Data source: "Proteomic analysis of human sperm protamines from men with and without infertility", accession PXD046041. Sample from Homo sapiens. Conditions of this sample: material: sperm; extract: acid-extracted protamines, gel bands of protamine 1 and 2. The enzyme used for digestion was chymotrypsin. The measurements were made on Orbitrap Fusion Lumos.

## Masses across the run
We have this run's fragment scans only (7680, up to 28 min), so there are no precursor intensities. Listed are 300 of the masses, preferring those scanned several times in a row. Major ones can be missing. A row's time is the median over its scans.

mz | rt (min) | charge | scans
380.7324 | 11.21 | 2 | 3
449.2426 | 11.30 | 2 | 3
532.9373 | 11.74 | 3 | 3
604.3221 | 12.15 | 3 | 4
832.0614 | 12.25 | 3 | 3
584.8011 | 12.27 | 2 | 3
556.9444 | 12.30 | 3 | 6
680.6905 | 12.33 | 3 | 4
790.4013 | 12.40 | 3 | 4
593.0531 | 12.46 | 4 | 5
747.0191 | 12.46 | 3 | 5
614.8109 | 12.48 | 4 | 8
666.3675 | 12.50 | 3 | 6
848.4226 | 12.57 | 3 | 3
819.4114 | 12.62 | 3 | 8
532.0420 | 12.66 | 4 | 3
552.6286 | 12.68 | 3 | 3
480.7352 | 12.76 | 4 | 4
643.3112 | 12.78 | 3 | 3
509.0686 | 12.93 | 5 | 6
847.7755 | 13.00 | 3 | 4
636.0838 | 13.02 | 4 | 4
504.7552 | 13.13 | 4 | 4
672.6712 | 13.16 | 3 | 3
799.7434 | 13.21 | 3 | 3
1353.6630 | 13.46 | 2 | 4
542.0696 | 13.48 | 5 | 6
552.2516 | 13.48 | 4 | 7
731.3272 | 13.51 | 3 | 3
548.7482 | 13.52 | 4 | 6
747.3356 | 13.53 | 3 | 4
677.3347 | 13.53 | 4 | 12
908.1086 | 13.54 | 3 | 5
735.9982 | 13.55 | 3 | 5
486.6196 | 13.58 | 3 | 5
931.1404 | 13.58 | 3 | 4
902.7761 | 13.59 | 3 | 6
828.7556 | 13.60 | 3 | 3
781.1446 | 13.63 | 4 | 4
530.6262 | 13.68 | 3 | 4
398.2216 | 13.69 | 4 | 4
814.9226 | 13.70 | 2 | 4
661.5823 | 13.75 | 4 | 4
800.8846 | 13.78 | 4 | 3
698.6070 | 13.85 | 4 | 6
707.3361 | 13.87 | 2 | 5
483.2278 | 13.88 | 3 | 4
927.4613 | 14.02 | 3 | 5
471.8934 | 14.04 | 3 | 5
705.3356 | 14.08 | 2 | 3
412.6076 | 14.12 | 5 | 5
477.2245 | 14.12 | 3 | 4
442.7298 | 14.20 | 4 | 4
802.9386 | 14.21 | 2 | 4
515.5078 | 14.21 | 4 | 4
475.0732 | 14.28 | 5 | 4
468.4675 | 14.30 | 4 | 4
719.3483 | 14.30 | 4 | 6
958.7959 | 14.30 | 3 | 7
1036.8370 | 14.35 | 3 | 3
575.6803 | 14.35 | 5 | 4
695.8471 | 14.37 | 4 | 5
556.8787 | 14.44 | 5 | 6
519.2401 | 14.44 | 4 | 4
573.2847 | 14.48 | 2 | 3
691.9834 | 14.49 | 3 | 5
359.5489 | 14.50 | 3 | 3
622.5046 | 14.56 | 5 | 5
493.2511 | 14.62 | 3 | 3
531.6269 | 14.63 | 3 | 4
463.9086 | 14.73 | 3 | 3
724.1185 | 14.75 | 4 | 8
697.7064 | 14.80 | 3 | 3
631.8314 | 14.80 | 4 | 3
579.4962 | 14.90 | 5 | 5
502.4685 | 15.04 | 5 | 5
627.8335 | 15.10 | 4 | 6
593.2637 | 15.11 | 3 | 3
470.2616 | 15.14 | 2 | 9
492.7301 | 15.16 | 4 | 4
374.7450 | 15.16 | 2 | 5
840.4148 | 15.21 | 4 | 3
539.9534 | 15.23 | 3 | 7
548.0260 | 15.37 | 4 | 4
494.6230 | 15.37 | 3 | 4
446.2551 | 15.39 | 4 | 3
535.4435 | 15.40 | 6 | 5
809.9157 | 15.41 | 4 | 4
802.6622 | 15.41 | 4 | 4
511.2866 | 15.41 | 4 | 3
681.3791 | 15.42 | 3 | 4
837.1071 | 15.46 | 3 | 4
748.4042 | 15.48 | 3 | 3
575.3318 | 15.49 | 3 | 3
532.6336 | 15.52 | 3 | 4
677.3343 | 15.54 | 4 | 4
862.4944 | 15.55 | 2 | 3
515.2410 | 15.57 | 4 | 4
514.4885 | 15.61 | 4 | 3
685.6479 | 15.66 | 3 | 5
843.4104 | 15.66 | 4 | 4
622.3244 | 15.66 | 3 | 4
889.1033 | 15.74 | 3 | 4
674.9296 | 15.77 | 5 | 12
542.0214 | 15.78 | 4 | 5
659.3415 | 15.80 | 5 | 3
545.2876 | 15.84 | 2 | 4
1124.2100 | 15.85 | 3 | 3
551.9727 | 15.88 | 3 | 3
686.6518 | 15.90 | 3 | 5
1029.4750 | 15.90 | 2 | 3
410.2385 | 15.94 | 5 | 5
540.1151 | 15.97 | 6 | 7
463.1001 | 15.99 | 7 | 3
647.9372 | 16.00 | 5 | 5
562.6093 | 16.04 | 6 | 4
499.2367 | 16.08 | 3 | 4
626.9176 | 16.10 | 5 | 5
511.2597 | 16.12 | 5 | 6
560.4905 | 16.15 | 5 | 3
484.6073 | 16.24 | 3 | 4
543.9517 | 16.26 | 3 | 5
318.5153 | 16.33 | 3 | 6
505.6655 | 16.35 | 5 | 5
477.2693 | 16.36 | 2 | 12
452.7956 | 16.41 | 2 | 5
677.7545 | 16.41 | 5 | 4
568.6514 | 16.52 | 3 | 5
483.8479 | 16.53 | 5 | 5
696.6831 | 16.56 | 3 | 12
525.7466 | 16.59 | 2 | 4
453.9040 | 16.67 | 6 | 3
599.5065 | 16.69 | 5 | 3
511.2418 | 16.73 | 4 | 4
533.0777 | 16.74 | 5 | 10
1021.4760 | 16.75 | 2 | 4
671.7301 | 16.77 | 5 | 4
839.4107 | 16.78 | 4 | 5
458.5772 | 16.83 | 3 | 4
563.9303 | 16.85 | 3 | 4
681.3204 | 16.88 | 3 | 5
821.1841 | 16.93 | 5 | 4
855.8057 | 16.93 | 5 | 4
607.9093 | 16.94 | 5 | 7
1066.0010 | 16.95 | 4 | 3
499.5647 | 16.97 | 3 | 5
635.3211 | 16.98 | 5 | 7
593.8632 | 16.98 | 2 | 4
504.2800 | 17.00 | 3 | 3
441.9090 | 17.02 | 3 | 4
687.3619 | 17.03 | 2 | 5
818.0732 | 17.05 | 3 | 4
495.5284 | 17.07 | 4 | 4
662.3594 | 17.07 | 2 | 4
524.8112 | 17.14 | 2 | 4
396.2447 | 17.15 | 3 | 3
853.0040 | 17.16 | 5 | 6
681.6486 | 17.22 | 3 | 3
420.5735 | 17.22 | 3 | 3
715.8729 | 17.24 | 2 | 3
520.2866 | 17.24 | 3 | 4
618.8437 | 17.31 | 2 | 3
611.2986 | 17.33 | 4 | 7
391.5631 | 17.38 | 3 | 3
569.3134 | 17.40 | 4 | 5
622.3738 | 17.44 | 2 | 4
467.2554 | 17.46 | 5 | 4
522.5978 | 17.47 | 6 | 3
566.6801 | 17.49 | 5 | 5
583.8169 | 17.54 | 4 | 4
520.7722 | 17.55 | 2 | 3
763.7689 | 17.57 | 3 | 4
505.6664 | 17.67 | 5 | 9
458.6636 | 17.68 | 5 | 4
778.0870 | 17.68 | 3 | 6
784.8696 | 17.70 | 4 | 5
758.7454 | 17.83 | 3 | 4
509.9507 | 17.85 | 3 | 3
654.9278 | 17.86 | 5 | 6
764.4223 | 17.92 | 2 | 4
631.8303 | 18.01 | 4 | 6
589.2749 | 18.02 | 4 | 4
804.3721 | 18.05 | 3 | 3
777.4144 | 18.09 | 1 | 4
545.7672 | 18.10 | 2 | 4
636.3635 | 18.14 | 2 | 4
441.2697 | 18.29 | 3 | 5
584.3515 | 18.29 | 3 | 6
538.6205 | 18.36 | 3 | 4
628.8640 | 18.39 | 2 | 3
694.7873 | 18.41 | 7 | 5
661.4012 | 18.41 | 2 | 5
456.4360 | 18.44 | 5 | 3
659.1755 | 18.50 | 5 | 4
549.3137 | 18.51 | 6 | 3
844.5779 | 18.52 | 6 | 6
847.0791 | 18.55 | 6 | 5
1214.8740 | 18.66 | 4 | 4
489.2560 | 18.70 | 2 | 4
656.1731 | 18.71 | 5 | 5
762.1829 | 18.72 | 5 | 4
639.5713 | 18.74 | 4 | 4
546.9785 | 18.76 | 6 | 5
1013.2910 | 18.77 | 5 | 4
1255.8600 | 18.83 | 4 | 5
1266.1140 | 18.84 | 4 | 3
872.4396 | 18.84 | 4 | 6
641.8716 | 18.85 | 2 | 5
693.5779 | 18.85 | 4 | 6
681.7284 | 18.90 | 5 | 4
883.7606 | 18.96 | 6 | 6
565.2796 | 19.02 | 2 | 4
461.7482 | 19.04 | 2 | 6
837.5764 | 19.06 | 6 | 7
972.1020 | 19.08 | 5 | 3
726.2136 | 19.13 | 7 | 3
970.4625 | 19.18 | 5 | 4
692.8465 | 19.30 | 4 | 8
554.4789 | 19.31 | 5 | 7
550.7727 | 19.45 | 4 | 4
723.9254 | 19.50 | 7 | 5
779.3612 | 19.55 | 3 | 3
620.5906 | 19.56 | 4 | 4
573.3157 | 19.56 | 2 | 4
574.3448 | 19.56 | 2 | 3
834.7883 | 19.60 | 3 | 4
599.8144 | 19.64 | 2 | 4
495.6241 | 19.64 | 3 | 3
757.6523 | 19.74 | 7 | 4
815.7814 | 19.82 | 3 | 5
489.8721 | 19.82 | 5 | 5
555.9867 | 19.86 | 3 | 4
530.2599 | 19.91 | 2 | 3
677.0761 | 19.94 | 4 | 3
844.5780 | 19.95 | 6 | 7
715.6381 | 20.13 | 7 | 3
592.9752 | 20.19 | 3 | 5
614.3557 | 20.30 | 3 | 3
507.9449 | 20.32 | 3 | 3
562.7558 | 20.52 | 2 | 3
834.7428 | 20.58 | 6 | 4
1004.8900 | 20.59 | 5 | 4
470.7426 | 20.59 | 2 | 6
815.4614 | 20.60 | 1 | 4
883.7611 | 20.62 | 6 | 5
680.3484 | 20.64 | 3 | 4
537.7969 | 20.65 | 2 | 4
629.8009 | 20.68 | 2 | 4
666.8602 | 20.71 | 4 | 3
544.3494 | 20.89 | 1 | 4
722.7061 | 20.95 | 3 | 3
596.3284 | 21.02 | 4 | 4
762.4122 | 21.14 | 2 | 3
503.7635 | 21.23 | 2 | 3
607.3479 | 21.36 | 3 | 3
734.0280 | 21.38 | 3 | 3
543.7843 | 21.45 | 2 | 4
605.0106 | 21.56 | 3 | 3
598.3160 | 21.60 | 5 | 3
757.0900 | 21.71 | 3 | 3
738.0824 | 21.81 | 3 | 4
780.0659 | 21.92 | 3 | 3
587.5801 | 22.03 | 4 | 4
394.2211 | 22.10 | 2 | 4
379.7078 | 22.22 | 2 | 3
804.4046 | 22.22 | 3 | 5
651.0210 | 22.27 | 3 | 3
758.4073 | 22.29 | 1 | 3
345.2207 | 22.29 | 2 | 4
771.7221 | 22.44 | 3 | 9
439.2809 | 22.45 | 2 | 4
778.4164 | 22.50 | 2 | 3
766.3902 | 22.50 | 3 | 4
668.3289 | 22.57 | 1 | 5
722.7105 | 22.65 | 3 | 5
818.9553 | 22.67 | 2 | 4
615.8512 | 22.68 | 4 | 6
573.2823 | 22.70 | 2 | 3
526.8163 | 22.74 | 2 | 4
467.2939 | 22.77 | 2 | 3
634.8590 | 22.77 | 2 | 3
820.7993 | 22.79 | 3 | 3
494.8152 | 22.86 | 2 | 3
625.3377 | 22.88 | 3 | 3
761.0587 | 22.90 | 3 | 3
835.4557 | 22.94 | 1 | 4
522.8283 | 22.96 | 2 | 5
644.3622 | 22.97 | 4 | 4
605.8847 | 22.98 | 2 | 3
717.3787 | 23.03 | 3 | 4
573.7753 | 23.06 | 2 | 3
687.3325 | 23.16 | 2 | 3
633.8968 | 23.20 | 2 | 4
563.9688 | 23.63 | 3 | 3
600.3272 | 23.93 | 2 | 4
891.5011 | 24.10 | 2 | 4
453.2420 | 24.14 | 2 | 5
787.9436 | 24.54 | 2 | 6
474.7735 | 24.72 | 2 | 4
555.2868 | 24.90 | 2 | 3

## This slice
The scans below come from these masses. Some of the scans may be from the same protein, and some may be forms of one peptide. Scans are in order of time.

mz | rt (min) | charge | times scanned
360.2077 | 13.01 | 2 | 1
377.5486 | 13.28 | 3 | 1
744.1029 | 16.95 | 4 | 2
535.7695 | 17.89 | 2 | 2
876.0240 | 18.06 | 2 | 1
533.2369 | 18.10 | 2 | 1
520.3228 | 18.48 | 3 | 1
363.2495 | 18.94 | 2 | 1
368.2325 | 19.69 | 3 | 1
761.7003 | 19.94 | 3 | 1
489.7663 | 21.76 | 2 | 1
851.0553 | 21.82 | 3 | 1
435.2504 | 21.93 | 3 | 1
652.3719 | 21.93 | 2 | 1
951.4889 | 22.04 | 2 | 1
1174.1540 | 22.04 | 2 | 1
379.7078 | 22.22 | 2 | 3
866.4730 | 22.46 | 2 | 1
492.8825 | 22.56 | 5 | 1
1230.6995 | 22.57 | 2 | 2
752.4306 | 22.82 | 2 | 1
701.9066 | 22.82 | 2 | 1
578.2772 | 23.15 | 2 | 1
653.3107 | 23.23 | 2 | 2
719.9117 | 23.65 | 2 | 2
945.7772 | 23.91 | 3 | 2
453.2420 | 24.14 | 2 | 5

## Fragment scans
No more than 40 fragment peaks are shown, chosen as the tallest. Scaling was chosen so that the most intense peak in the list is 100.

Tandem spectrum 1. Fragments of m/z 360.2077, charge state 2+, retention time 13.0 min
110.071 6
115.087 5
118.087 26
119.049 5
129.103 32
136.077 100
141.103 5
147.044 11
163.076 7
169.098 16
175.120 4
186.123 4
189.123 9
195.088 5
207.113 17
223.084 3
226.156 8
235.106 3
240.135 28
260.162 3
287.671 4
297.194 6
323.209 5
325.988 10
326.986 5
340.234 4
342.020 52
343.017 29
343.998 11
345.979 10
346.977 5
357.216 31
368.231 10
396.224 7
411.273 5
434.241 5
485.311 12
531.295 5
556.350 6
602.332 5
Labelled peaks: y1 +V at 118.087, y2 +A at 189.123, y3 +A at 260.162, y4 +P at 357.216, y5 +K at 485.311, y6 +A at 556.350, b2 +YA at 235.106, b5 +KPA at 531.295, b6 +A at 602.332, a2 at 207.113, int(PA-CO) at 141.103, int(PA) at 169.098, int(KP) at 226.156, int(PAA) at 240.135, int(AKP) at 297.194, int(AKPA) at 368.231, immonium Y at 136.077
Candidates: {"YAKPAAV": 0.99}

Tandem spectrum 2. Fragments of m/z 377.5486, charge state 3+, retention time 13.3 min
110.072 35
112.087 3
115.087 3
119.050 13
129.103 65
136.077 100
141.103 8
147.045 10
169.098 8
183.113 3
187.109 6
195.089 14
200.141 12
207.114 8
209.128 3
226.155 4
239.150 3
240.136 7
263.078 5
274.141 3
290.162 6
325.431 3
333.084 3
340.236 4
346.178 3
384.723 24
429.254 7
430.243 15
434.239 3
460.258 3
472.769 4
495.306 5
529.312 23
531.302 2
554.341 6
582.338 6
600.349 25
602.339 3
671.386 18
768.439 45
Relative to scan 1, this peptide measures about 411.22 Da heavier. Moved by the same mass: that scan's y1 to 529.312 (y5 here), y2 to 600.349 (y6 here), y3 to 671.386 (y7 here), y4 to 768.439 (y8 here).
Labelled peaks: y2 +PA at 187.109, y3 +S at 274.141, y4 +R at 430.243, y5 +V at 529.312, y6 +A at 600.349, y7 +A at 671.386, y8 +P at 768.439, y8++ at 384.723, b4 at 460.258, b8++ at 429.254, b9++ +S at 472.769, y2-H2O at 169.098, y6-H2O at 582.338, b3-NH3 at 346.178, a2 at 207.114, int(AK) at 200.141, int(KP) at 226.155, int(PAA) at 240.136, int(PAAVR) at 495.306, immonium R-NH3 at 112.087, immonium Y at 136.077
Candidates: {"YAKPAAVRSPA": 0.99}

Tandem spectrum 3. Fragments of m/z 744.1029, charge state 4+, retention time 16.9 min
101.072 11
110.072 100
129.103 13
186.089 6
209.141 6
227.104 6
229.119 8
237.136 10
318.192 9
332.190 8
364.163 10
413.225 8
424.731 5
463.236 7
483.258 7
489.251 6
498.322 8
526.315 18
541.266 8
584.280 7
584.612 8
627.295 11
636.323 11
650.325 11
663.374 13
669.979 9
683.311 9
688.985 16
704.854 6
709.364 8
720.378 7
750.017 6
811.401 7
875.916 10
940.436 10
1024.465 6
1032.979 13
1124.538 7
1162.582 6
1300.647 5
Labelled peaks: y4 at 483.258, y6 +PE at 709.364, b3 +RQQ at 413.225, b4 +L at 526.315, b5 +H at 663.374, b5++ at 332.190, b7++ +GQ at 424.731, b8++ +E at 489.251, b10 +QG at 1162.582, b11++ +H at 650.325, b14++ +HGQ at 811.401, b14+++ at 541.266, b15++ +E at 875.916, b15+++ at 584.280, b16++ +E at 940.436, b16+++ at 627.295, b17+++ +Q at 669.979, b18++ +G at 1032.979, b18+++ at 688.985, y2-H2O at 229.119, b18-NH3++ at 1024.465, b20-NH3++ at 1124.538, a4 at 498.322, int(GQ) at 186.089, int(HV-CO) at 209.141, int(PE) at 227.104, int(HV) at 237.136, int(PEH) at 364.163, int(PEHV) at 463.236, immonium Q at 101.072, immonium H at 110.072, b15+++ iso1 at 584.612
Candidates: {"RQQLHGQEQGHHGQEEQGLSPEHVEV": 0.99}

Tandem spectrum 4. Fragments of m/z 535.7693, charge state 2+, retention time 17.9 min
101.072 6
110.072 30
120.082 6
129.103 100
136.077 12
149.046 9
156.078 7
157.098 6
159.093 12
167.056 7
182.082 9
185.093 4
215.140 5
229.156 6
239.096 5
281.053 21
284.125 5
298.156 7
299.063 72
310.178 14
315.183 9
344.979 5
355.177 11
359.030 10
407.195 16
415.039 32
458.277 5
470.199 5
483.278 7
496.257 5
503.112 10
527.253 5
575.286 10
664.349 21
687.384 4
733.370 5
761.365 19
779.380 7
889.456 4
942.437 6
Labelled peaks: y1 +Y at 182.082, y2 +K at 310.178, y3 +W at 496.257, y5 +PA at 664.349, y6 +D at 779.380, y7 +Y at 942.437, b3 +KYD at 407.195, b5 +PA at 575.286, b6 +W at 761.365, b7 +K at 889.456, a6 at 733.370, parent-NH3++ at 527.253, int(DPA) at 284.125, int(PAW) at 355.177, int(DPAW) at 470.199, int(PAWK) at 483.278, immonium Y at 136.077, immonium W at 159.093
Candidates: {"KYDPAWKY": 0.99}

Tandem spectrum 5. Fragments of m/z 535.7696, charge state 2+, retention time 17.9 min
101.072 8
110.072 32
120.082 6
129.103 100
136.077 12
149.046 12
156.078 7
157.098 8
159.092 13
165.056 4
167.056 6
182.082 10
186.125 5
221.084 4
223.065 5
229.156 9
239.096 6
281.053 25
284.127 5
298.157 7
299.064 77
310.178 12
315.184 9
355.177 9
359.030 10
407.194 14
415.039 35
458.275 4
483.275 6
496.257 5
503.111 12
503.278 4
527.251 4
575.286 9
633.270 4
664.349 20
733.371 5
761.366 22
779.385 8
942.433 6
The same precursor as scan 4 and at about the same time. The peaks in common include scan 4's b5, b6, y1, y2, y3, y5, y6 and y7.
Labelled peaks: y1 +Y at 182.082, y2 +K at 310.178, y3 +W at 496.257, y5 +PA at 664.349, y6 +D at 779.385, y7 +Y at 942.433, b3 +KYD at 407.194, b5 +PA at 575.286, b6 +W at 761.366, a6 at 733.371, int(DPA) at 284.127, int(PAW) at 355.177, int(PAWK) at 483.275, immonium Y at 136.077, immonium W at 159.092
Candidates: {"KYDPAWKY": 0.99}

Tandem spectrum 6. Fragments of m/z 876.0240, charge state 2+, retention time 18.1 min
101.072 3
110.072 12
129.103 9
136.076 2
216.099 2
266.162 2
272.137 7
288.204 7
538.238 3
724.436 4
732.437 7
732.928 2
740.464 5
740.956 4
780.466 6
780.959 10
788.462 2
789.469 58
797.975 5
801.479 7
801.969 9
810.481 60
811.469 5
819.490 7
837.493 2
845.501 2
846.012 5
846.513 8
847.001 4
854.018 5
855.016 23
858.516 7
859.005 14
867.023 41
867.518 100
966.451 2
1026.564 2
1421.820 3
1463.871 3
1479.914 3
Labelled peaks: y2 +RL at 288.204, y13 at 1479.914, y13++ at 740.464, y14++ +D at 797.975, b2 +RD at 272.137, b9 at 1026.564, b13 at 1463.871, b13++ at 732.437, b14++ +R at 810.481, y14-NH3++ at 789.469, b14-H2O++ at 801.479, b14-NH3++ at 801.969, parent-H2O++ at 867.023, parent-NH3++ at 867.518, immonium Q at 101.072, b13++ iso1 at 732.928, y13++ iso1 at 740.956
Candidates: {"RDNIQGITKPAIRRL": 0.90}

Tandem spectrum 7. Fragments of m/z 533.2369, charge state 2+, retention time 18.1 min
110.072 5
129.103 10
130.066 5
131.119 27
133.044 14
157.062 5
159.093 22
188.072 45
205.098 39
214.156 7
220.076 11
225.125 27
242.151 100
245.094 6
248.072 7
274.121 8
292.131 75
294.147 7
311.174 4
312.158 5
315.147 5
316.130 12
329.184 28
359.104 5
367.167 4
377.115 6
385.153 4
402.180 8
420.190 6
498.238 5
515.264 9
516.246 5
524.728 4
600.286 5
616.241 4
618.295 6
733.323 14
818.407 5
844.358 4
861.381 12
Labelled peaks: y1 +W at 205.098, y6 at 818.407, b2 +C[+57.0215]S at 248.072, b3 +E at 377.115, b5 +KL at 618.295, b6 +D at 733.323, b6++ at 367.167, b7 +Q at 861.381, y2-H2O at 315.147, y2-NH3 at 316.130, b3-H2O at 359.104, b5-H2O at 600.286, b7-NH3 at 844.358, a1 at 133.044, a2 at 220.076, parent-NH3++ at 524.728, immonium W at 159.093
Candidates: {"C[+57.0215]SEKLDQW": 0.99}

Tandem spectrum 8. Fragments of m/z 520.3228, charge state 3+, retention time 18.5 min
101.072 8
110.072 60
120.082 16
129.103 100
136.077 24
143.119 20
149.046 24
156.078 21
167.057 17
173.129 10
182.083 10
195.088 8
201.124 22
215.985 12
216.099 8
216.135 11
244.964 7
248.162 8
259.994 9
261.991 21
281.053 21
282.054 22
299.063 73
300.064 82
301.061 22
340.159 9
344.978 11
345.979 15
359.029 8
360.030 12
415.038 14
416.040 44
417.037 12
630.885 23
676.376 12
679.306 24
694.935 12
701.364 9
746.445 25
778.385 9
Labelled peaks: y2 +TK at 248.162, y7 at 746.445, y12++ at 630.885, y13++ +K at 694.935, y1-H2O at 129.103, a2 at 143.119, immonium Q at 101.072
Candidates: {"GLKSLVSKGTLVQTK": 0.75, "GIKSLVSKGTLVQTK": 0.10}
The I/L forms fit the peaks equally well.

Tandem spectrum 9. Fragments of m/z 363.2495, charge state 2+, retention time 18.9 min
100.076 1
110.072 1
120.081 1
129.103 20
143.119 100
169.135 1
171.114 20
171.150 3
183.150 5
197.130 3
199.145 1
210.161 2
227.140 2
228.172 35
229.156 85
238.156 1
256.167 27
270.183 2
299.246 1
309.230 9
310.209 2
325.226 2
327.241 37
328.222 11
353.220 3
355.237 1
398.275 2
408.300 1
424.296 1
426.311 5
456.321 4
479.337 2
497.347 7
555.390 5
Labelled peaks: y2 +PL at 229.156, y3 +V at 328.222, y4 +K at 456.321, y5 +V at 555.390, b2 +AV at 171.114, b3 +V at 270.183, b4 +K at 398.275, b5 +V at 497.347, y3-H2O at 310.209, b5-H2O at 479.337, a2 at 143.119, int(VP-CO) at 169.135, int(VV-CO) at 171.150, int(VP) at 197.130, int(VV) at 199.145, int(VK) at 228.172, int(KVP) at 325.226, int(VVK) at 327.241, int(VKVP) at 424.296, int(VVKV) at 426.311
Candidates: {"AVVKVPL": 0.99}

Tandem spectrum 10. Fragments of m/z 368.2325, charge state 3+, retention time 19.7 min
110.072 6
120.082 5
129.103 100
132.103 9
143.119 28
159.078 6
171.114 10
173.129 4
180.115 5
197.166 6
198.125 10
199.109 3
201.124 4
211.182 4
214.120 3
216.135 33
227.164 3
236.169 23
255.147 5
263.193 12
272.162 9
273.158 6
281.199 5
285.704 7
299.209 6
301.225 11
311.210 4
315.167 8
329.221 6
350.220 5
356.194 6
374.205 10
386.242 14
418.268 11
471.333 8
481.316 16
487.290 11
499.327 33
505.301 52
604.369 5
Labelled peaks: y1 +L at 132.103, y4 +KGT at 418.268, y5 +S at 505.301, y6 +V at 604.369, b2 +GL at 171.114, b3 +K at 299.209, b4 +S at 386.242, b5 +L at 499.327, y3-H2O at 272.162, y4-NH3++ at 201.124, y5-H2O at 487.290, b3-H2O at 281.199, b5-H2O at 481.316, a2 at 143.119, a5 at 471.333, int(GT) at 159.078, int(KS-H2O) at 198.125, int(KS) at 216.135, int(SKG-H2O) at 255.147, int(SKG) at 273.158, int(LKS-H2O) at 311.210, int(LKS) at 329.221, int(SKGT) at 374.205
Candidates: {"GLKSLVSKGTL": 0.85, "GIKSLVSKGTL": 0.10}
The I/L forms fit the peaks equally well.

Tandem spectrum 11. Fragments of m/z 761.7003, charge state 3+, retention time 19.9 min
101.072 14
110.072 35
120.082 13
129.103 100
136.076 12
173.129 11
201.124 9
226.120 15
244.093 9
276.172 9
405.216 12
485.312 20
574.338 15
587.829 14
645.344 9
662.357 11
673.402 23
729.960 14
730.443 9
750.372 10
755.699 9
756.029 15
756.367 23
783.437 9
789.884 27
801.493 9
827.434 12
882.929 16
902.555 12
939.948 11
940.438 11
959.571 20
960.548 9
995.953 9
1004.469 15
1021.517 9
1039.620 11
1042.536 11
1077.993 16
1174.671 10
Labelled peaks: y5 at 574.338, y6 +V at 673.402, y7 +K at 801.493, y8 +T at 902.555, y9 +G at 959.571, y12 +GGT at 1174.671, y12++ at 587.829, y13++ +D at 645.344, y18++ at 939.948, y19++ +E at 1004.469, y20++ +F at 1077.993, b2 +KF at 276.172, b3 +E at 405.216, y19-NH3++ at 995.953, parent-H2O+++ at 755.699, parent-NH3+++ at 756.029, immonium Q at 101.072, immonium F at 120.082, parent-NH3+++ iso1 at 756.367, y18++ iso1 at 940.438
Candidates: {"KFEN[+0.9840]WGAC[+57.0215]DGGTGTKVRQGTL": 0.40}

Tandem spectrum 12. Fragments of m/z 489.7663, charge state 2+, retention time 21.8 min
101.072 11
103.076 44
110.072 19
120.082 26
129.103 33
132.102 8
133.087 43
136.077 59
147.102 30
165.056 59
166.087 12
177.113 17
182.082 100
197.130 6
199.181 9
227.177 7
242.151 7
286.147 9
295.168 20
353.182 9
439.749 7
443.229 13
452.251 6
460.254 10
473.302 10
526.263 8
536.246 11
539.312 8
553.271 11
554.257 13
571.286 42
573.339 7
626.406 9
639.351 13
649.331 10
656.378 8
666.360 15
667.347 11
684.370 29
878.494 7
Labelled peaks: y1 +Y at 182.082, y2 +I at 295.168, b4 at 443.229, b5 +Q at 571.286, b5++ at 286.147, b6 +I at 684.370, b5-H2O at 553.271, b5-NH3 at 554.257, b6-H2O at 666.360, b6-NH3 at 667.347, a6 at 656.378, int(II-CO) at 199.181, int(II) at 227.177, int(QI) at 242.151, immonium Q at 101.072, immonium Y at 136.077
Candidates: {"KENAQIIY": 0.90}

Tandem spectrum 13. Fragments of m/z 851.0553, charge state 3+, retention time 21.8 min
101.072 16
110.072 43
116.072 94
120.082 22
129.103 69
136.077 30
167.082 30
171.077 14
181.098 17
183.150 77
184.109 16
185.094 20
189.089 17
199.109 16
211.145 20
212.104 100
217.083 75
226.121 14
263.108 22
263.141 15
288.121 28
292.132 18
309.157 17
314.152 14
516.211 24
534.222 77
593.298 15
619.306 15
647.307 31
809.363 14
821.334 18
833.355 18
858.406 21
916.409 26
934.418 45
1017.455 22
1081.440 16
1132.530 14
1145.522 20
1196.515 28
Labelled peaks: y1 +P at 116.072, y2 +M[+15.9949] at 263.108, y5 +KTT at 593.298, y11 at 1196.515, y21++ at 1132.530, b2 +TD at 217.083, b3 +A at 288.121, b8 at 821.334, b9 +I at 934.418, b11 +PN at 1145.522, y2-CH4SO at 199.109, b9-H2O at 916.409, a2 at 189.089, int(PNP) at 309.157, int(PSFSD) at 534.222, int(PSFSDI) at 647.307, immonium F at 120.082
Candidates: {"TDAPSFSDIPNPIGSENSEKTTM[+15.9949]P": 0.85}

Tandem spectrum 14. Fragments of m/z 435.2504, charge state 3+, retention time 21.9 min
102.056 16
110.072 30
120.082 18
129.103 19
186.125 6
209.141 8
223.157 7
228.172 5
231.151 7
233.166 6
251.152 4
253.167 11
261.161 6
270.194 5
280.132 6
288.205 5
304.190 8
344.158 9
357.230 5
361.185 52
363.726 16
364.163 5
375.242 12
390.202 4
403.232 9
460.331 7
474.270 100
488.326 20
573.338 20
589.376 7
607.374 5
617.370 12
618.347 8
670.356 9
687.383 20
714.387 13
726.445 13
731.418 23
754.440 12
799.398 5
Labelled peaks: y3 +RDA at 361.185, y4 +I at 474.270, y5 +V at 573.338, y6 +N at 687.383, b2 +KV at 228.172, b3 +F at 375.242, b4 +L at 488.326, b5 +E at 617.370, b6 +N at 731.418, y3-NH3 at 344.158, y6-NH3 at 670.356, y7-NH3 at 799.398, b3-H2O at 357.230, b6-NH3 at 714.387, a4 at 460.331, a5 at 589.376, int(FL-CO) at 233.166, int(FL) at 261.161, int(IR) at 270.194, int(FLE) at 390.202, immonium E at 102.056, immonium F at 120.082
Candidates: {"KVFLENVIRDA": 0.99}

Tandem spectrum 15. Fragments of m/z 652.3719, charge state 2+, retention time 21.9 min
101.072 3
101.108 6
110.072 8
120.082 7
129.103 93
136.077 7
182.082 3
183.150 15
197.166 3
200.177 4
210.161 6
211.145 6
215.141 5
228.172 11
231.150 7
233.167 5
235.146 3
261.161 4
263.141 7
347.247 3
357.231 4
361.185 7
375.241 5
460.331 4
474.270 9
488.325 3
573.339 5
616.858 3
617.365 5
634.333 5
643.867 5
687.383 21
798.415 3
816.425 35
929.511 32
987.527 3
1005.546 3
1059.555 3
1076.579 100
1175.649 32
The same neutral mass as scan 14, in a different charge state and at about the same time. Recurring here: that scan's b2, b3, b4, b5, y3, y4, y5 and y6.
Labelled peaks: y3 +RDA at 361.185, y4 +I at 474.270, y5 +V at 573.339, y6 +N at 687.383, y7 +E at 816.425, y8 +L at 929.511, y9 +F at 1076.579, y10 +V at 1175.649, b2 +KV at 228.172, b3 +F at 375.241, b4 +L at 488.325, b5 +E at 617.365, y7-H2O at 798.415, y9-NH3 at 1059.555, b2-H2O at 210.161, b2-NH3 at 211.145, b3-H2O at 357.231, a1 at 101.108, a2 at 200.177, a3 at 347.247, a4 at 460.331, parent-NH3++ at 643.867, int(FL-CO) at 233.167, int(FL) at 261.161, immonium F at 120.082
Candidates: {"KVFLENVIRDA": 0.99}

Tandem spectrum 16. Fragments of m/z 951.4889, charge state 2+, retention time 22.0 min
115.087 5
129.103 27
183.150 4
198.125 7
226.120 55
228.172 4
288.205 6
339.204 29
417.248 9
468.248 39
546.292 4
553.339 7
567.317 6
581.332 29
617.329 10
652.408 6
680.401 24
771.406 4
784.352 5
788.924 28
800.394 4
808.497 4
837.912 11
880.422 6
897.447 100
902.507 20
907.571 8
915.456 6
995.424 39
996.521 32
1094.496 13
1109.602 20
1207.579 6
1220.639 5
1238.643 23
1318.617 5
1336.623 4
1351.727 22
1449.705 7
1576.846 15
Labelled peaks: y2 +RL at 288.205, y3 +E at 417.248, y4 +E at 546.292, y5 +A at 617.329, y8 +PNS[+79.9663] at 995.424, y9 +V at 1094.496, y10 +I at 1207.579, y11 +E at 1336.623, y12 +L at 1449.705, y14++ +PQ at 837.912, b2 +KV at 228.172, b7 at 808.497, b8 +V at 907.571, y7-H3PO4 at 800.394, y8-H3PO4 at 897.447, y9-H3PO4 at 996.521, y10-H3PO4 at 1109.602, y11-H3PO4 at 1238.643, y11-H2O at 1318.617, y12-H3PO4 at 1351.727, y14-H3PO4 at 1576.846, y14-H3PO4++ at 788.924, parent-H3PO4++ at 902.507, int(PQ-CO) at 198.125, int(PQ) at 226.120, int(PQL) at 339.204, int(PQLE) at 468.248, int(PQLEI) at 581.332, int(PQLEIV) at 680.401
Candidates: {"KVPQLEIVPNS[+79.9663]AEERL": 0.98}

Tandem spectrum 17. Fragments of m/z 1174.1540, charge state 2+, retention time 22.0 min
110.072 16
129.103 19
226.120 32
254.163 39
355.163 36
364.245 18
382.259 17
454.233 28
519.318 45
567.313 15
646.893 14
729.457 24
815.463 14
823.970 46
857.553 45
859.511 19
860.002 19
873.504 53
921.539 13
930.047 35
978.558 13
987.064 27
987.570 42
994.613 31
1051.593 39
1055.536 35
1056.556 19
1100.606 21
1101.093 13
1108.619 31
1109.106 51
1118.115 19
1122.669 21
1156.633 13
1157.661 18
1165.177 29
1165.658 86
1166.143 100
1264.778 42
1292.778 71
Labelled peaks: y9 at 1055.536, b2 +RP at 254.163, b3 +K at 382.259, b4 +H at 519.318, b6 +PI at 729.457, b7 +K at 857.553, b8 +H at 994.613, b9 +Q at 1122.669, b11 +GL at 1292.778, b11++ at 646.893, b14++ +PQE at 823.970, b15++ +V at 873.504, b16++ +L at 930.047, b17++ +N at 987.064, b18++ +E at 1051.593, b19++ +N at 1108.619, b3-H2O at 364.245, b14-NH3++ at 815.463, b16-NH3++ at 921.539, b17-NH3++ at 978.558, a11 at 1264.778, parent-NH3++ at 1165.658, int(PQ) at 226.120, int(PQE) at 355.163, int(PQEV) at 454.233, int(PQEVL) at 567.313, immonium H at 110.072, b17++ iso1 at 987.570, y9 iso1 at 1056.556, b19++ iso1 at 1109.106, parent-NH3++ iso1 at 1166.143
Candidates: {"RPKHPIKHQGLPQEVLNENL": 0.99}

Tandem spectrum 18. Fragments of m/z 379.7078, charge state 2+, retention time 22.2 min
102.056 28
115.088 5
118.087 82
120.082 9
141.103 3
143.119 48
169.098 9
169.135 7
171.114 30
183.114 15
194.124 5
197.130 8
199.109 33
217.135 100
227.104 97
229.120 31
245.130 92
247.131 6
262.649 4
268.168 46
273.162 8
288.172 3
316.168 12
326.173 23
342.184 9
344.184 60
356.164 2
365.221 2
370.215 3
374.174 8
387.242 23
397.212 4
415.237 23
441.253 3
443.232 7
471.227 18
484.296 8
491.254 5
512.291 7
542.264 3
Labelled peaks: y1 +V at 118.087, y2 +E at 247.131, y3 +P at 344.184, y4 +F at 491.254, b2 +VA at 171.114, b3 +P at 268.168, b4 +F at 415.237, b5 +P at 512.291, y2-H2O at 229.120, y3-H2O at 326.173, a2 at 143.119, a4 at 387.242, a5 at 484.296, int(AP-CO) at 141.103, int(AP) at 169.098, int(PE-CO) at 199.109, int(PF-CO) at 217.135, int(PE) at 227.104, int(PF) at 245.130, int(APF) at 316.168, int(PFP) at 342.184, int(FPE-H2O) at 356.164, int(FPE) at 374.174, int(PFPE) at 471.227, immonium E at 102.056, immonium F at 120.082
Candidates: {"VAPFPEV": 0.99}

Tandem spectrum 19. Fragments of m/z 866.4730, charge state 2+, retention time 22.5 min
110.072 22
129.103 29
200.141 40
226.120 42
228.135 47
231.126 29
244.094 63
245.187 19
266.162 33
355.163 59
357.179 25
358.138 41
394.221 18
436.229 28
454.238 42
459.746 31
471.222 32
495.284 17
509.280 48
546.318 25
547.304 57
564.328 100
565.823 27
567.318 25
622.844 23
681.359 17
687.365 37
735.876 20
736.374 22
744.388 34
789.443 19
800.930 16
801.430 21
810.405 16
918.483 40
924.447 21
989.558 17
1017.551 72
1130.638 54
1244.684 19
Labelled peaks: y2 +LL at 245.187, b2 +KH at 266.162, b3 +Q at 394.221, b5 +GL at 564.328, b7 +PQ at 789.443, b8 +E at 918.483, b8++ at 459.746, b9 +V at 1017.551, b9++ at 509.280, b10 +L at 1130.638, b10++ at 565.823, b11 +N at 1244.684, b11++ at 622.844, b12++ +E at 687.365, b13++ +N at 744.388, b14++ +L at 800.930, b5-H2O at 546.318, b5-NH3 at 547.304, b13-NH3++ at 735.876, a9 at 989.558, int(LN-CO) at 200.141, int(PQ) at 226.120, int(LN) at 228.135, int(NE) at 244.094, int(PQE) at 355.163, int(QEV) at 357.179, int(NEN) at 358.138, int(HQGL) at 436.229, int(PQEV) at 454.238, int(LNEN) at 471.222, int(PQEVL) at 567.318, int(PQEVLN) at 681.359, immonium H at 110.072, b13-NH3++ iso1 at 736.374, b14++ iso1 at 801.430
Candidates: {"KHQGLPQEVLNENLL": 0.99}

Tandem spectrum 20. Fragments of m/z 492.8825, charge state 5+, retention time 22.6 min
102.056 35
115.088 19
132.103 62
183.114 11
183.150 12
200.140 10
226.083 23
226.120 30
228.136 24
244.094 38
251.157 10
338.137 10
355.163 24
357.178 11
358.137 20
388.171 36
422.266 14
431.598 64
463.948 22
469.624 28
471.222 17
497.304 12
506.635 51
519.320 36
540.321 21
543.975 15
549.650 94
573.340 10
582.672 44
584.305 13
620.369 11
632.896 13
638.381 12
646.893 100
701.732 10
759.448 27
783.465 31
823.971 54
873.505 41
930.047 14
Against scan 17, the neutral mass is about 113.08 Da heavier. The peaks in common include that scan's b4, b11++, b14++, b15++ and b16++.
Labelled peaks: y1 +L at 132.103, b4 at 519.320, b11++ at 646.893, b11+++ at 431.598, b12+++ +P at 463.948, b13++ +Q at 759.448, b13+++ at 506.635, b14++ +E at 823.971, b14+++ at 549.650, b15++ +V at 873.505, b15+++ at 582.672, b16++ +L at 930.047, b16+++ at 620.369, y5-H2O at 584.305, b4-H2O++ at 251.157, b11-NH3++ at 638.381, int(LN-CO) at 200.140, int(NE-H2O) at 226.083, int(PQ) at 226.120, int(LN) at 228.136, int(NE) at 244.094, int(PQE) at 355.163, int(QEV) at 357.178, int(NEN) at 358.137, int(LNEN) at 471.222, immonium E at 102.056
Candidates: {"RPKHPIKHQGLPQEVLNENLL": 0.90}

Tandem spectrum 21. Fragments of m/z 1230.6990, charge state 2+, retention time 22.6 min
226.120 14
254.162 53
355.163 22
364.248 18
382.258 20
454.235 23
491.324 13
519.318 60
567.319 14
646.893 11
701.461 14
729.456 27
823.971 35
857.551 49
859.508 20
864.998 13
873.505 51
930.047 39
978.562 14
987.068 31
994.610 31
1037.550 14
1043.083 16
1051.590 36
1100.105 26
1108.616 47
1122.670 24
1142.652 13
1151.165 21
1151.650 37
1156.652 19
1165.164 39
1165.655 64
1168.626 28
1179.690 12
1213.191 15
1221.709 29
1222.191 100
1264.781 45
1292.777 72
Same neutral mass as scan 20, at another charge and at about the same time. Recurring here: that scan's b4, b11++, b14++, b15++ and b16++.
Labelled peaks: y10 at 1168.626, b2 +RP at 254.162, b3 +K at 382.258, b4 +H at 519.318, b6 +PI at 729.456, b7 +K at 857.551, b8 +H at 994.610, b9 +Q at 1122.670, b10 +G at 1179.690, b11 +L at 1292.777, b11++ at 646.893, b14++ +PQE at 823.971, b15++ +V at 873.505, b16++ +L at 930.047, b17++ +N at 987.068, b18++ +E at 1051.590, b19++ +N at 1108.616, b20++ +L at 1165.164, b3-H2O at 364.248, b15-NH3++ at 864.998, b17-NH3++ at 978.562, b18-NH3++ at 1043.083, b19-NH3++ at 1100.105, a4 at 491.324, a6 at 701.461, a11 at 1264.781, parent-NH3++ at 1222.191, int(PQ) at 226.120, int(PQE) at 355.163, int(PQEV) at 454.235, int(PQEVL) at 567.319, b20++ iso1 at 1165.655
Candidates: {"RPKHPIKHQGLPQEVLNENLL": 0.99}

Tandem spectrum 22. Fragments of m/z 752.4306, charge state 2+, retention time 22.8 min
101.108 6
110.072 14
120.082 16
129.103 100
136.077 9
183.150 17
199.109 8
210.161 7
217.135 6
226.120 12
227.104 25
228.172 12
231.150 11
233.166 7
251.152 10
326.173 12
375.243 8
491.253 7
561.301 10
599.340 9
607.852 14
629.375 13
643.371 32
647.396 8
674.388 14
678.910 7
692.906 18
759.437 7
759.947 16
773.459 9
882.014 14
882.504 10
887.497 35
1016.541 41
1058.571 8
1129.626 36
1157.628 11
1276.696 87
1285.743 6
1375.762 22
Against scan 14, the neutral mass is about 200.12 Da heavier. Recurring here: that scan's b2 and b3. Moved by the same mass: that scan's y3 to 561.301 (y5 here), y4 to 674.388 (y6 here), y5 to 773.459 (y7 here), y6 to 887.497 (y8 here).
Labelled peaks: y5 at 561.301, y6 +I at 674.388, y7 +V at 773.459, y8 +N at 887.497, y9 +E at 1016.541, y10 +L at 1129.626, y11 +F at 1276.696, y12 +V at 1375.762, b2 +KV at 228.172, b3 +F at 375.243, b10++ at 607.852, b11 +A at 1285.743, b11++ at 643.371, b12++ +V at 692.906, b2-H2O at 210.161, a1 at 101.108, immonium F at 120.082
Candidates: {"KVFLENVIRDAVT": 0.99}

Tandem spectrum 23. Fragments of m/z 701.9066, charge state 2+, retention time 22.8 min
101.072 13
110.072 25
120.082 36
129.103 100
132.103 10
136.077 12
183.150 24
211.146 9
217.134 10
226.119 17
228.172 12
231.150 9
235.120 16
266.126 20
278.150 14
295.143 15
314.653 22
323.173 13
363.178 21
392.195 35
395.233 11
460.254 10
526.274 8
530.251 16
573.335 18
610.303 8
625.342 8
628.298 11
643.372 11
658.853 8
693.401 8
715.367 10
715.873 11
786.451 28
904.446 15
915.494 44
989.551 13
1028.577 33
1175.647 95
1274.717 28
Relative to scan 14, the neutral mass is about 99.07 Da heavier. The peaks in common include that scan's b2. Shifted by that mass: scan 14's y3 to 460.254 (y4 here), y4 to 573.335 (y5 here), y6 to 786.451 (y7 here).
Labelled peaks: y4 at 460.254, y5 +I at 573.335, y7 +NV at 786.451, y8 +E at 915.494, y9 +L at 1028.577, y10 +F at 1175.647, y11 +V at 1274.717, b2 +KV at 228.172, b11++ at 643.372, b2-NH3 at 211.146, parent-NH3++ at 693.401, immonium F at 120.082
Candidates: {"KVFLENVIRDAV": 0.99}

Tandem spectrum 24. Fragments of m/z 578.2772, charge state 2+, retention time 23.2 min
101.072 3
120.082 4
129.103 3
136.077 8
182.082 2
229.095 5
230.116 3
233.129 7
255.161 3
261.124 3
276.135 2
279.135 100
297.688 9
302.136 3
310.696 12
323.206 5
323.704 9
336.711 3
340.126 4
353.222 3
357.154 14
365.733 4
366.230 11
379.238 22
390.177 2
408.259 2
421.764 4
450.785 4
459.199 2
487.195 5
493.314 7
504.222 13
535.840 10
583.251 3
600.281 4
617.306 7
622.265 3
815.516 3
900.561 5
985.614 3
Labelled peaks: y1 +Y at 182.082, y2 +P at 279.135, b2 +NN at 229.095, b3 +Q at 357.154, b4 +F at 504.222, b5 +L at 617.306, y2-H2O at 261.124, b3-NH3 at 340.126, b4-NH3 at 487.195, b5-NH3 at 600.281, int(QF) at 276.135, int(NQF) at 390.177, immonium Q at 101.072, immonium F at 120.082, immonium Y at 136.077
Candidates: {"NNQFLPYPY": 0.99}

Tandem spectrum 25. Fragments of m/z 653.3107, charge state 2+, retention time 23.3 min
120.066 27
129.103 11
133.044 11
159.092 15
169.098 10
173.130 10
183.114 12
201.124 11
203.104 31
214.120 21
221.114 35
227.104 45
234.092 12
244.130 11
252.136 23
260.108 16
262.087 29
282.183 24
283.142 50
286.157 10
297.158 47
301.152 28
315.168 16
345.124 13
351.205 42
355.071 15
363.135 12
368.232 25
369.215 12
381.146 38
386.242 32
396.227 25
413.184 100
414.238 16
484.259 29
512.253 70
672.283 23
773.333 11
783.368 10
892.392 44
Labelled peaks: y1 +T at 120.066, y2 +T at 221.114, y3 +C[+57.0215] at 381.146, y7 at 892.392, b3 +GGV at 214.120, b4 +S at 301.152, b5 +L at 414.238, y2-H2O at 203.104, y3-H2O at 363.135, b4-H2O at 283.142, b5-H2O at 396.227, a5 at 386.242, int(GVS) at 244.130, int(PEW) at 413.184, int(PEWV) at 512.253, int(PEWVC[+57.0215]) at 672.283, int(PEWVC[+57.0215]T) at 773.333, immonium C(cam) at 133.044, immonium W at 159.092
Candidates: {"GGVSLPEWVC[+57.0215]TT": 0.99}

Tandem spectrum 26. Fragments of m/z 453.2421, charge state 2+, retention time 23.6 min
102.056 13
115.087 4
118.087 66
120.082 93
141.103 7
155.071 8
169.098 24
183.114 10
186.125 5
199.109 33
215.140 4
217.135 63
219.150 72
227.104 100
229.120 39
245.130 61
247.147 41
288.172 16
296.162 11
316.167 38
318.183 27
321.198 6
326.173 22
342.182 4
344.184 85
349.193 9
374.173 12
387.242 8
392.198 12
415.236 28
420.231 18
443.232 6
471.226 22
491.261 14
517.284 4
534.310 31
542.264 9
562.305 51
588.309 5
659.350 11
Against scan 18, this peptide measures about 147.07 Da heavier. Shared peaks include that scan's y1 and y3. Shifted by that mass: scan 18's b2 to 318.183 (b3 here), b3 to 415.236 (b4 here), b4 to 562.305 (b5 here).
Labelled peaks: y1 +V at 118.087, y3 +PE at 344.184, y5 +PF at 588.309, b2 +FV at 247.147, b3 +A at 318.183, b4 +P at 415.236, b5 +F at 562.305, y2-H2O at 229.120, y3-H2O at 326.173, a2 at 219.150, a4 at 387.242, a5 at 534.310, int(AP-CO) at 141.103, int(AP) at 169.098, int(PE-CO) at 199.109, int(PF-CO) at 217.135, int(PE) at 227.104, int(PF) at 245.130, int(APF) at 316.167, int(PFP) at 342.182, int(FPE) at 374.173, int(PFPE) at 471.226, immonium E at 102.056, immonium F at 120.082
Candidates: {"FVAPFPEV": 0.99}

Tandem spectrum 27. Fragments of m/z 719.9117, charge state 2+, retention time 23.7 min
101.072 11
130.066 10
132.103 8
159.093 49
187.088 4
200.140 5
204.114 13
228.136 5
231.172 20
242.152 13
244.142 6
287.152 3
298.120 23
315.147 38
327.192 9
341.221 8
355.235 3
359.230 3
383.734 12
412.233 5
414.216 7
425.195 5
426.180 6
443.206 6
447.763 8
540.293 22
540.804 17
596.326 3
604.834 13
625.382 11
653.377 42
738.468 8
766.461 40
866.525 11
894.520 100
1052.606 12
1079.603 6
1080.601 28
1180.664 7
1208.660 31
Labelled peaks: y1 +L at 132.103, y2 +V at 231.172, y3 +Q at 359.230, b2 +RS at 244.142, b4 +PA at 412.233, b5 +Q at 540.293, b6 +I at 653.377, b6++ at 327.192, b7 +L at 766.461, b7++ at 383.734, b8 +Q at 894.520, b8++ at 447.763, b9 +W at 1080.601, b9++ at 540.804, b10 +Q at 1208.660, b10++ at 604.834, y3-H2O at 341.221, b10-NH3++ at 596.326, a6 at 625.382, a7 at 738.468, a8 at 866.525, a9 at 1052.606, a10 at 1180.664, int(QV-CO) at 200.140, int(QV) at 228.136, int(QI) at 242.152, int(QW-CO) at 287.152, int(QW) at 315.147, int(QIL) at 355.235, int(WQV) at 414.216, int(QWQ) at 443.206, immonium Q at 101.072, immonium W at 159.093
Candidates: {"RSPAQILQWQVL": 0.99}

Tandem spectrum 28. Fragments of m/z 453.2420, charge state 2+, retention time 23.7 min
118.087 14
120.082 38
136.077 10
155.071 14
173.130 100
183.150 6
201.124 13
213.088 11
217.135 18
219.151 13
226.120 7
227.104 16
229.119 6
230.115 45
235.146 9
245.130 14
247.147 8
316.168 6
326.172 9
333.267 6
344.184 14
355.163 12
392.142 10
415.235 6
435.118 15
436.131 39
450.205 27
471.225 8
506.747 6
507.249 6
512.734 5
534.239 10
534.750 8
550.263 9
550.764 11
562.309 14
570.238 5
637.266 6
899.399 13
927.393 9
Same precursor as scan 26 and at about the same time. Recurring here: that scan's b2, b4, b5, y1 and y3.
Labelled peaks: y1 +V at 118.087, y3 +PE at 344.184, b2 +FV at 247.147, b4 +AP at 415.235, b5 +F at 562.309, y2-H2O at 229.119, y3-H2O at 326.172, a2 at 219.151, int(APF) at 316.168, int(PFPE) at 471.225, immonium F at 120.082
Candidates: {"FVAPFPEV": 0.99}

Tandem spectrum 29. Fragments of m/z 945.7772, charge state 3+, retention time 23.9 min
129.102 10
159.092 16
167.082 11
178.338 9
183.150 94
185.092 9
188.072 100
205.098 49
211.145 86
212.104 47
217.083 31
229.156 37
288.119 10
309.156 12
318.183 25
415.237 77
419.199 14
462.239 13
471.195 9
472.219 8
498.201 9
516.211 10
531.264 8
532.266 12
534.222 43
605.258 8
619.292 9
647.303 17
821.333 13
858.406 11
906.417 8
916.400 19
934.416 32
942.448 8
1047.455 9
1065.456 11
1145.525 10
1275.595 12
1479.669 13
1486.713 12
Labelled peaks: y1 +W at 205.098, y2 +L at 318.183, y3 +P at 415.237, y13 at 1479.669, b2 +TD at 217.083, b3 +A at 288.119, b8 at 821.333, b9 +I at 934.416, b11 +PN at 1145.525, y17-NH3++ at 942.448, b9-H2O at 916.400, a9 at 906.417, int(PNP) at 309.156, int(PSFS) at 419.199, int(KTTM) at 462.239, int(PSFSD) at 534.222, int(PSFSDI) at 647.303, immonium W at 159.092
Candidates: {"TDAPSFSDIPNPIGSENSEKTTMPLW isolated at M+1": 0.90}

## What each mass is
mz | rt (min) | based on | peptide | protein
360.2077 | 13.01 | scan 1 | YAKPAAV | CSN3 of Bos taurus, a contaminant
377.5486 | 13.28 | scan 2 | YAKPAAVRSPA | CSN3 of Bos taurus, a contaminant
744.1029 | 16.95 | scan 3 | RQQLHGQEQGHHGQEEQGLSPEHVEV | PRM2
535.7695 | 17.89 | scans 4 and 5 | KYDPAWKY | PGC
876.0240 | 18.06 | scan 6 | RDNIQGITKPAIRRL | H4C1
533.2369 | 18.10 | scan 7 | C[+57.0215]SEKLDQW | LALBA of Bos taurus, a contaminant
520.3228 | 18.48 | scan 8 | GLKSLVSKGTLVQTK (I or L uncertain) | H1-2 (or a close relative)
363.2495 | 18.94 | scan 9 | AVVKVPL | PGC
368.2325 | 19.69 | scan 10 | GLKSLVSKGTL | H1-2 (or a close relative)
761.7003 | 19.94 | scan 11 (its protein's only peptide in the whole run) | KFEN[+0.9840]WGAC[+57.0215]DGGTGTKVRQGTL (only a guess) | MDK, if the peptide is right (rests on one peptide)
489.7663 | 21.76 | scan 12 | KENAQIIY | -
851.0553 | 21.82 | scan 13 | TDAPSFSDIPNPIGSENSEKTTM[+15.9949]P | CSN1S1 of Bos taurus, a contaminant
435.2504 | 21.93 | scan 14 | KVFLENVIRDA | H4C1
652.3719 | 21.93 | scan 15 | KVFLENVIRDA | H4C1
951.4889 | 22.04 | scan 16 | KVPQLEIVPNS[+79.9663]AEERL | CSN1S1 of Bos taurus, a contaminant
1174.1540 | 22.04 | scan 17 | RPKHPIKHQGLPQEVLNENL | CSN1S1 of Bos taurus, a contaminant
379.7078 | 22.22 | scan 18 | VAPFPEV | CSN1S1 of Bos taurus, a contaminant
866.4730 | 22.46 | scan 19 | KHQGLPQEVLNENLL | CSN1S1 of Bos taurus, a contaminant
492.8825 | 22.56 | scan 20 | RPKHPIKHQGLPQEVLNENLL | CSN1S1 of Bos taurus, a contaminant
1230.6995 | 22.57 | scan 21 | RPKHPIKHQGLPQEVLNENLL | CSN1S1 of Bos taurus, a contaminant
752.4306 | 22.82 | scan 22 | KVFLENVIRDAVT | H4C1
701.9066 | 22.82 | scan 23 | KVFLENVIRDAV | H4C1
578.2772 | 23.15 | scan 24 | NNQFLPYPY | CSN3 of Bos taurus, a contaminant
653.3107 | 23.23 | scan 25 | GGVSLPEWVC[+57.0215]TT | LALBA of Bos taurus, a contaminant
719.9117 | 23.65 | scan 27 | RSPAQILQWQVL | CSN3 of Bos taurus, a contaminant
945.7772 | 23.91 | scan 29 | TDAPSFSDIPNPIGSENSEKTTMPLW isolated at M+1 | CSN1S1 of Bos taurus, a contaminant
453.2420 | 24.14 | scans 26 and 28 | FVAPFPEV | CSN1S1 of Bos taurus, a contaminant

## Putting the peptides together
- Scans 1, 2, 24 and 27: 4 peptides of Kappa-casein (CSN3, P02668, Bos taurus), a common contaminant. These scans cover residues 73-100 of its 190 residues.
- Scans 4, 5 and 9: 2 peptides of Gastricsin (PGC, P20142). These scans cover residues 17-23 and 47-54 of its 388 residues.
- Scans 6, 14, 15, 22 and 23: 4 peptides of Histone H4 (H4C1, P62805). These scans cover residues 24-38 and 60-72 of its 103 residues.
- Scans 7 and 25: 2 peptides of Alpha-lactalbumin (LALBA, P00711, Bos taurus), a common contaminant. These scans cover residues 38-49 and 130-137 of its 142 residues.
- Scans 8 and 10: 2 peptides of Histone H1.2 (H1-2, P16403). These scans cover residues 83-97 of its 213 residues. Each could also come from a close relative.
- Scans 13, 16, 17, 18, 19, 20, 21, 26, 28 and 29: 8 peptides of Alpha-S1-casein (CSN1S1, P02662, Bos taurus), a common contaminant. These scans cover residues 16-36, 39-46, 120-135 and 189-214 of its 214 residues.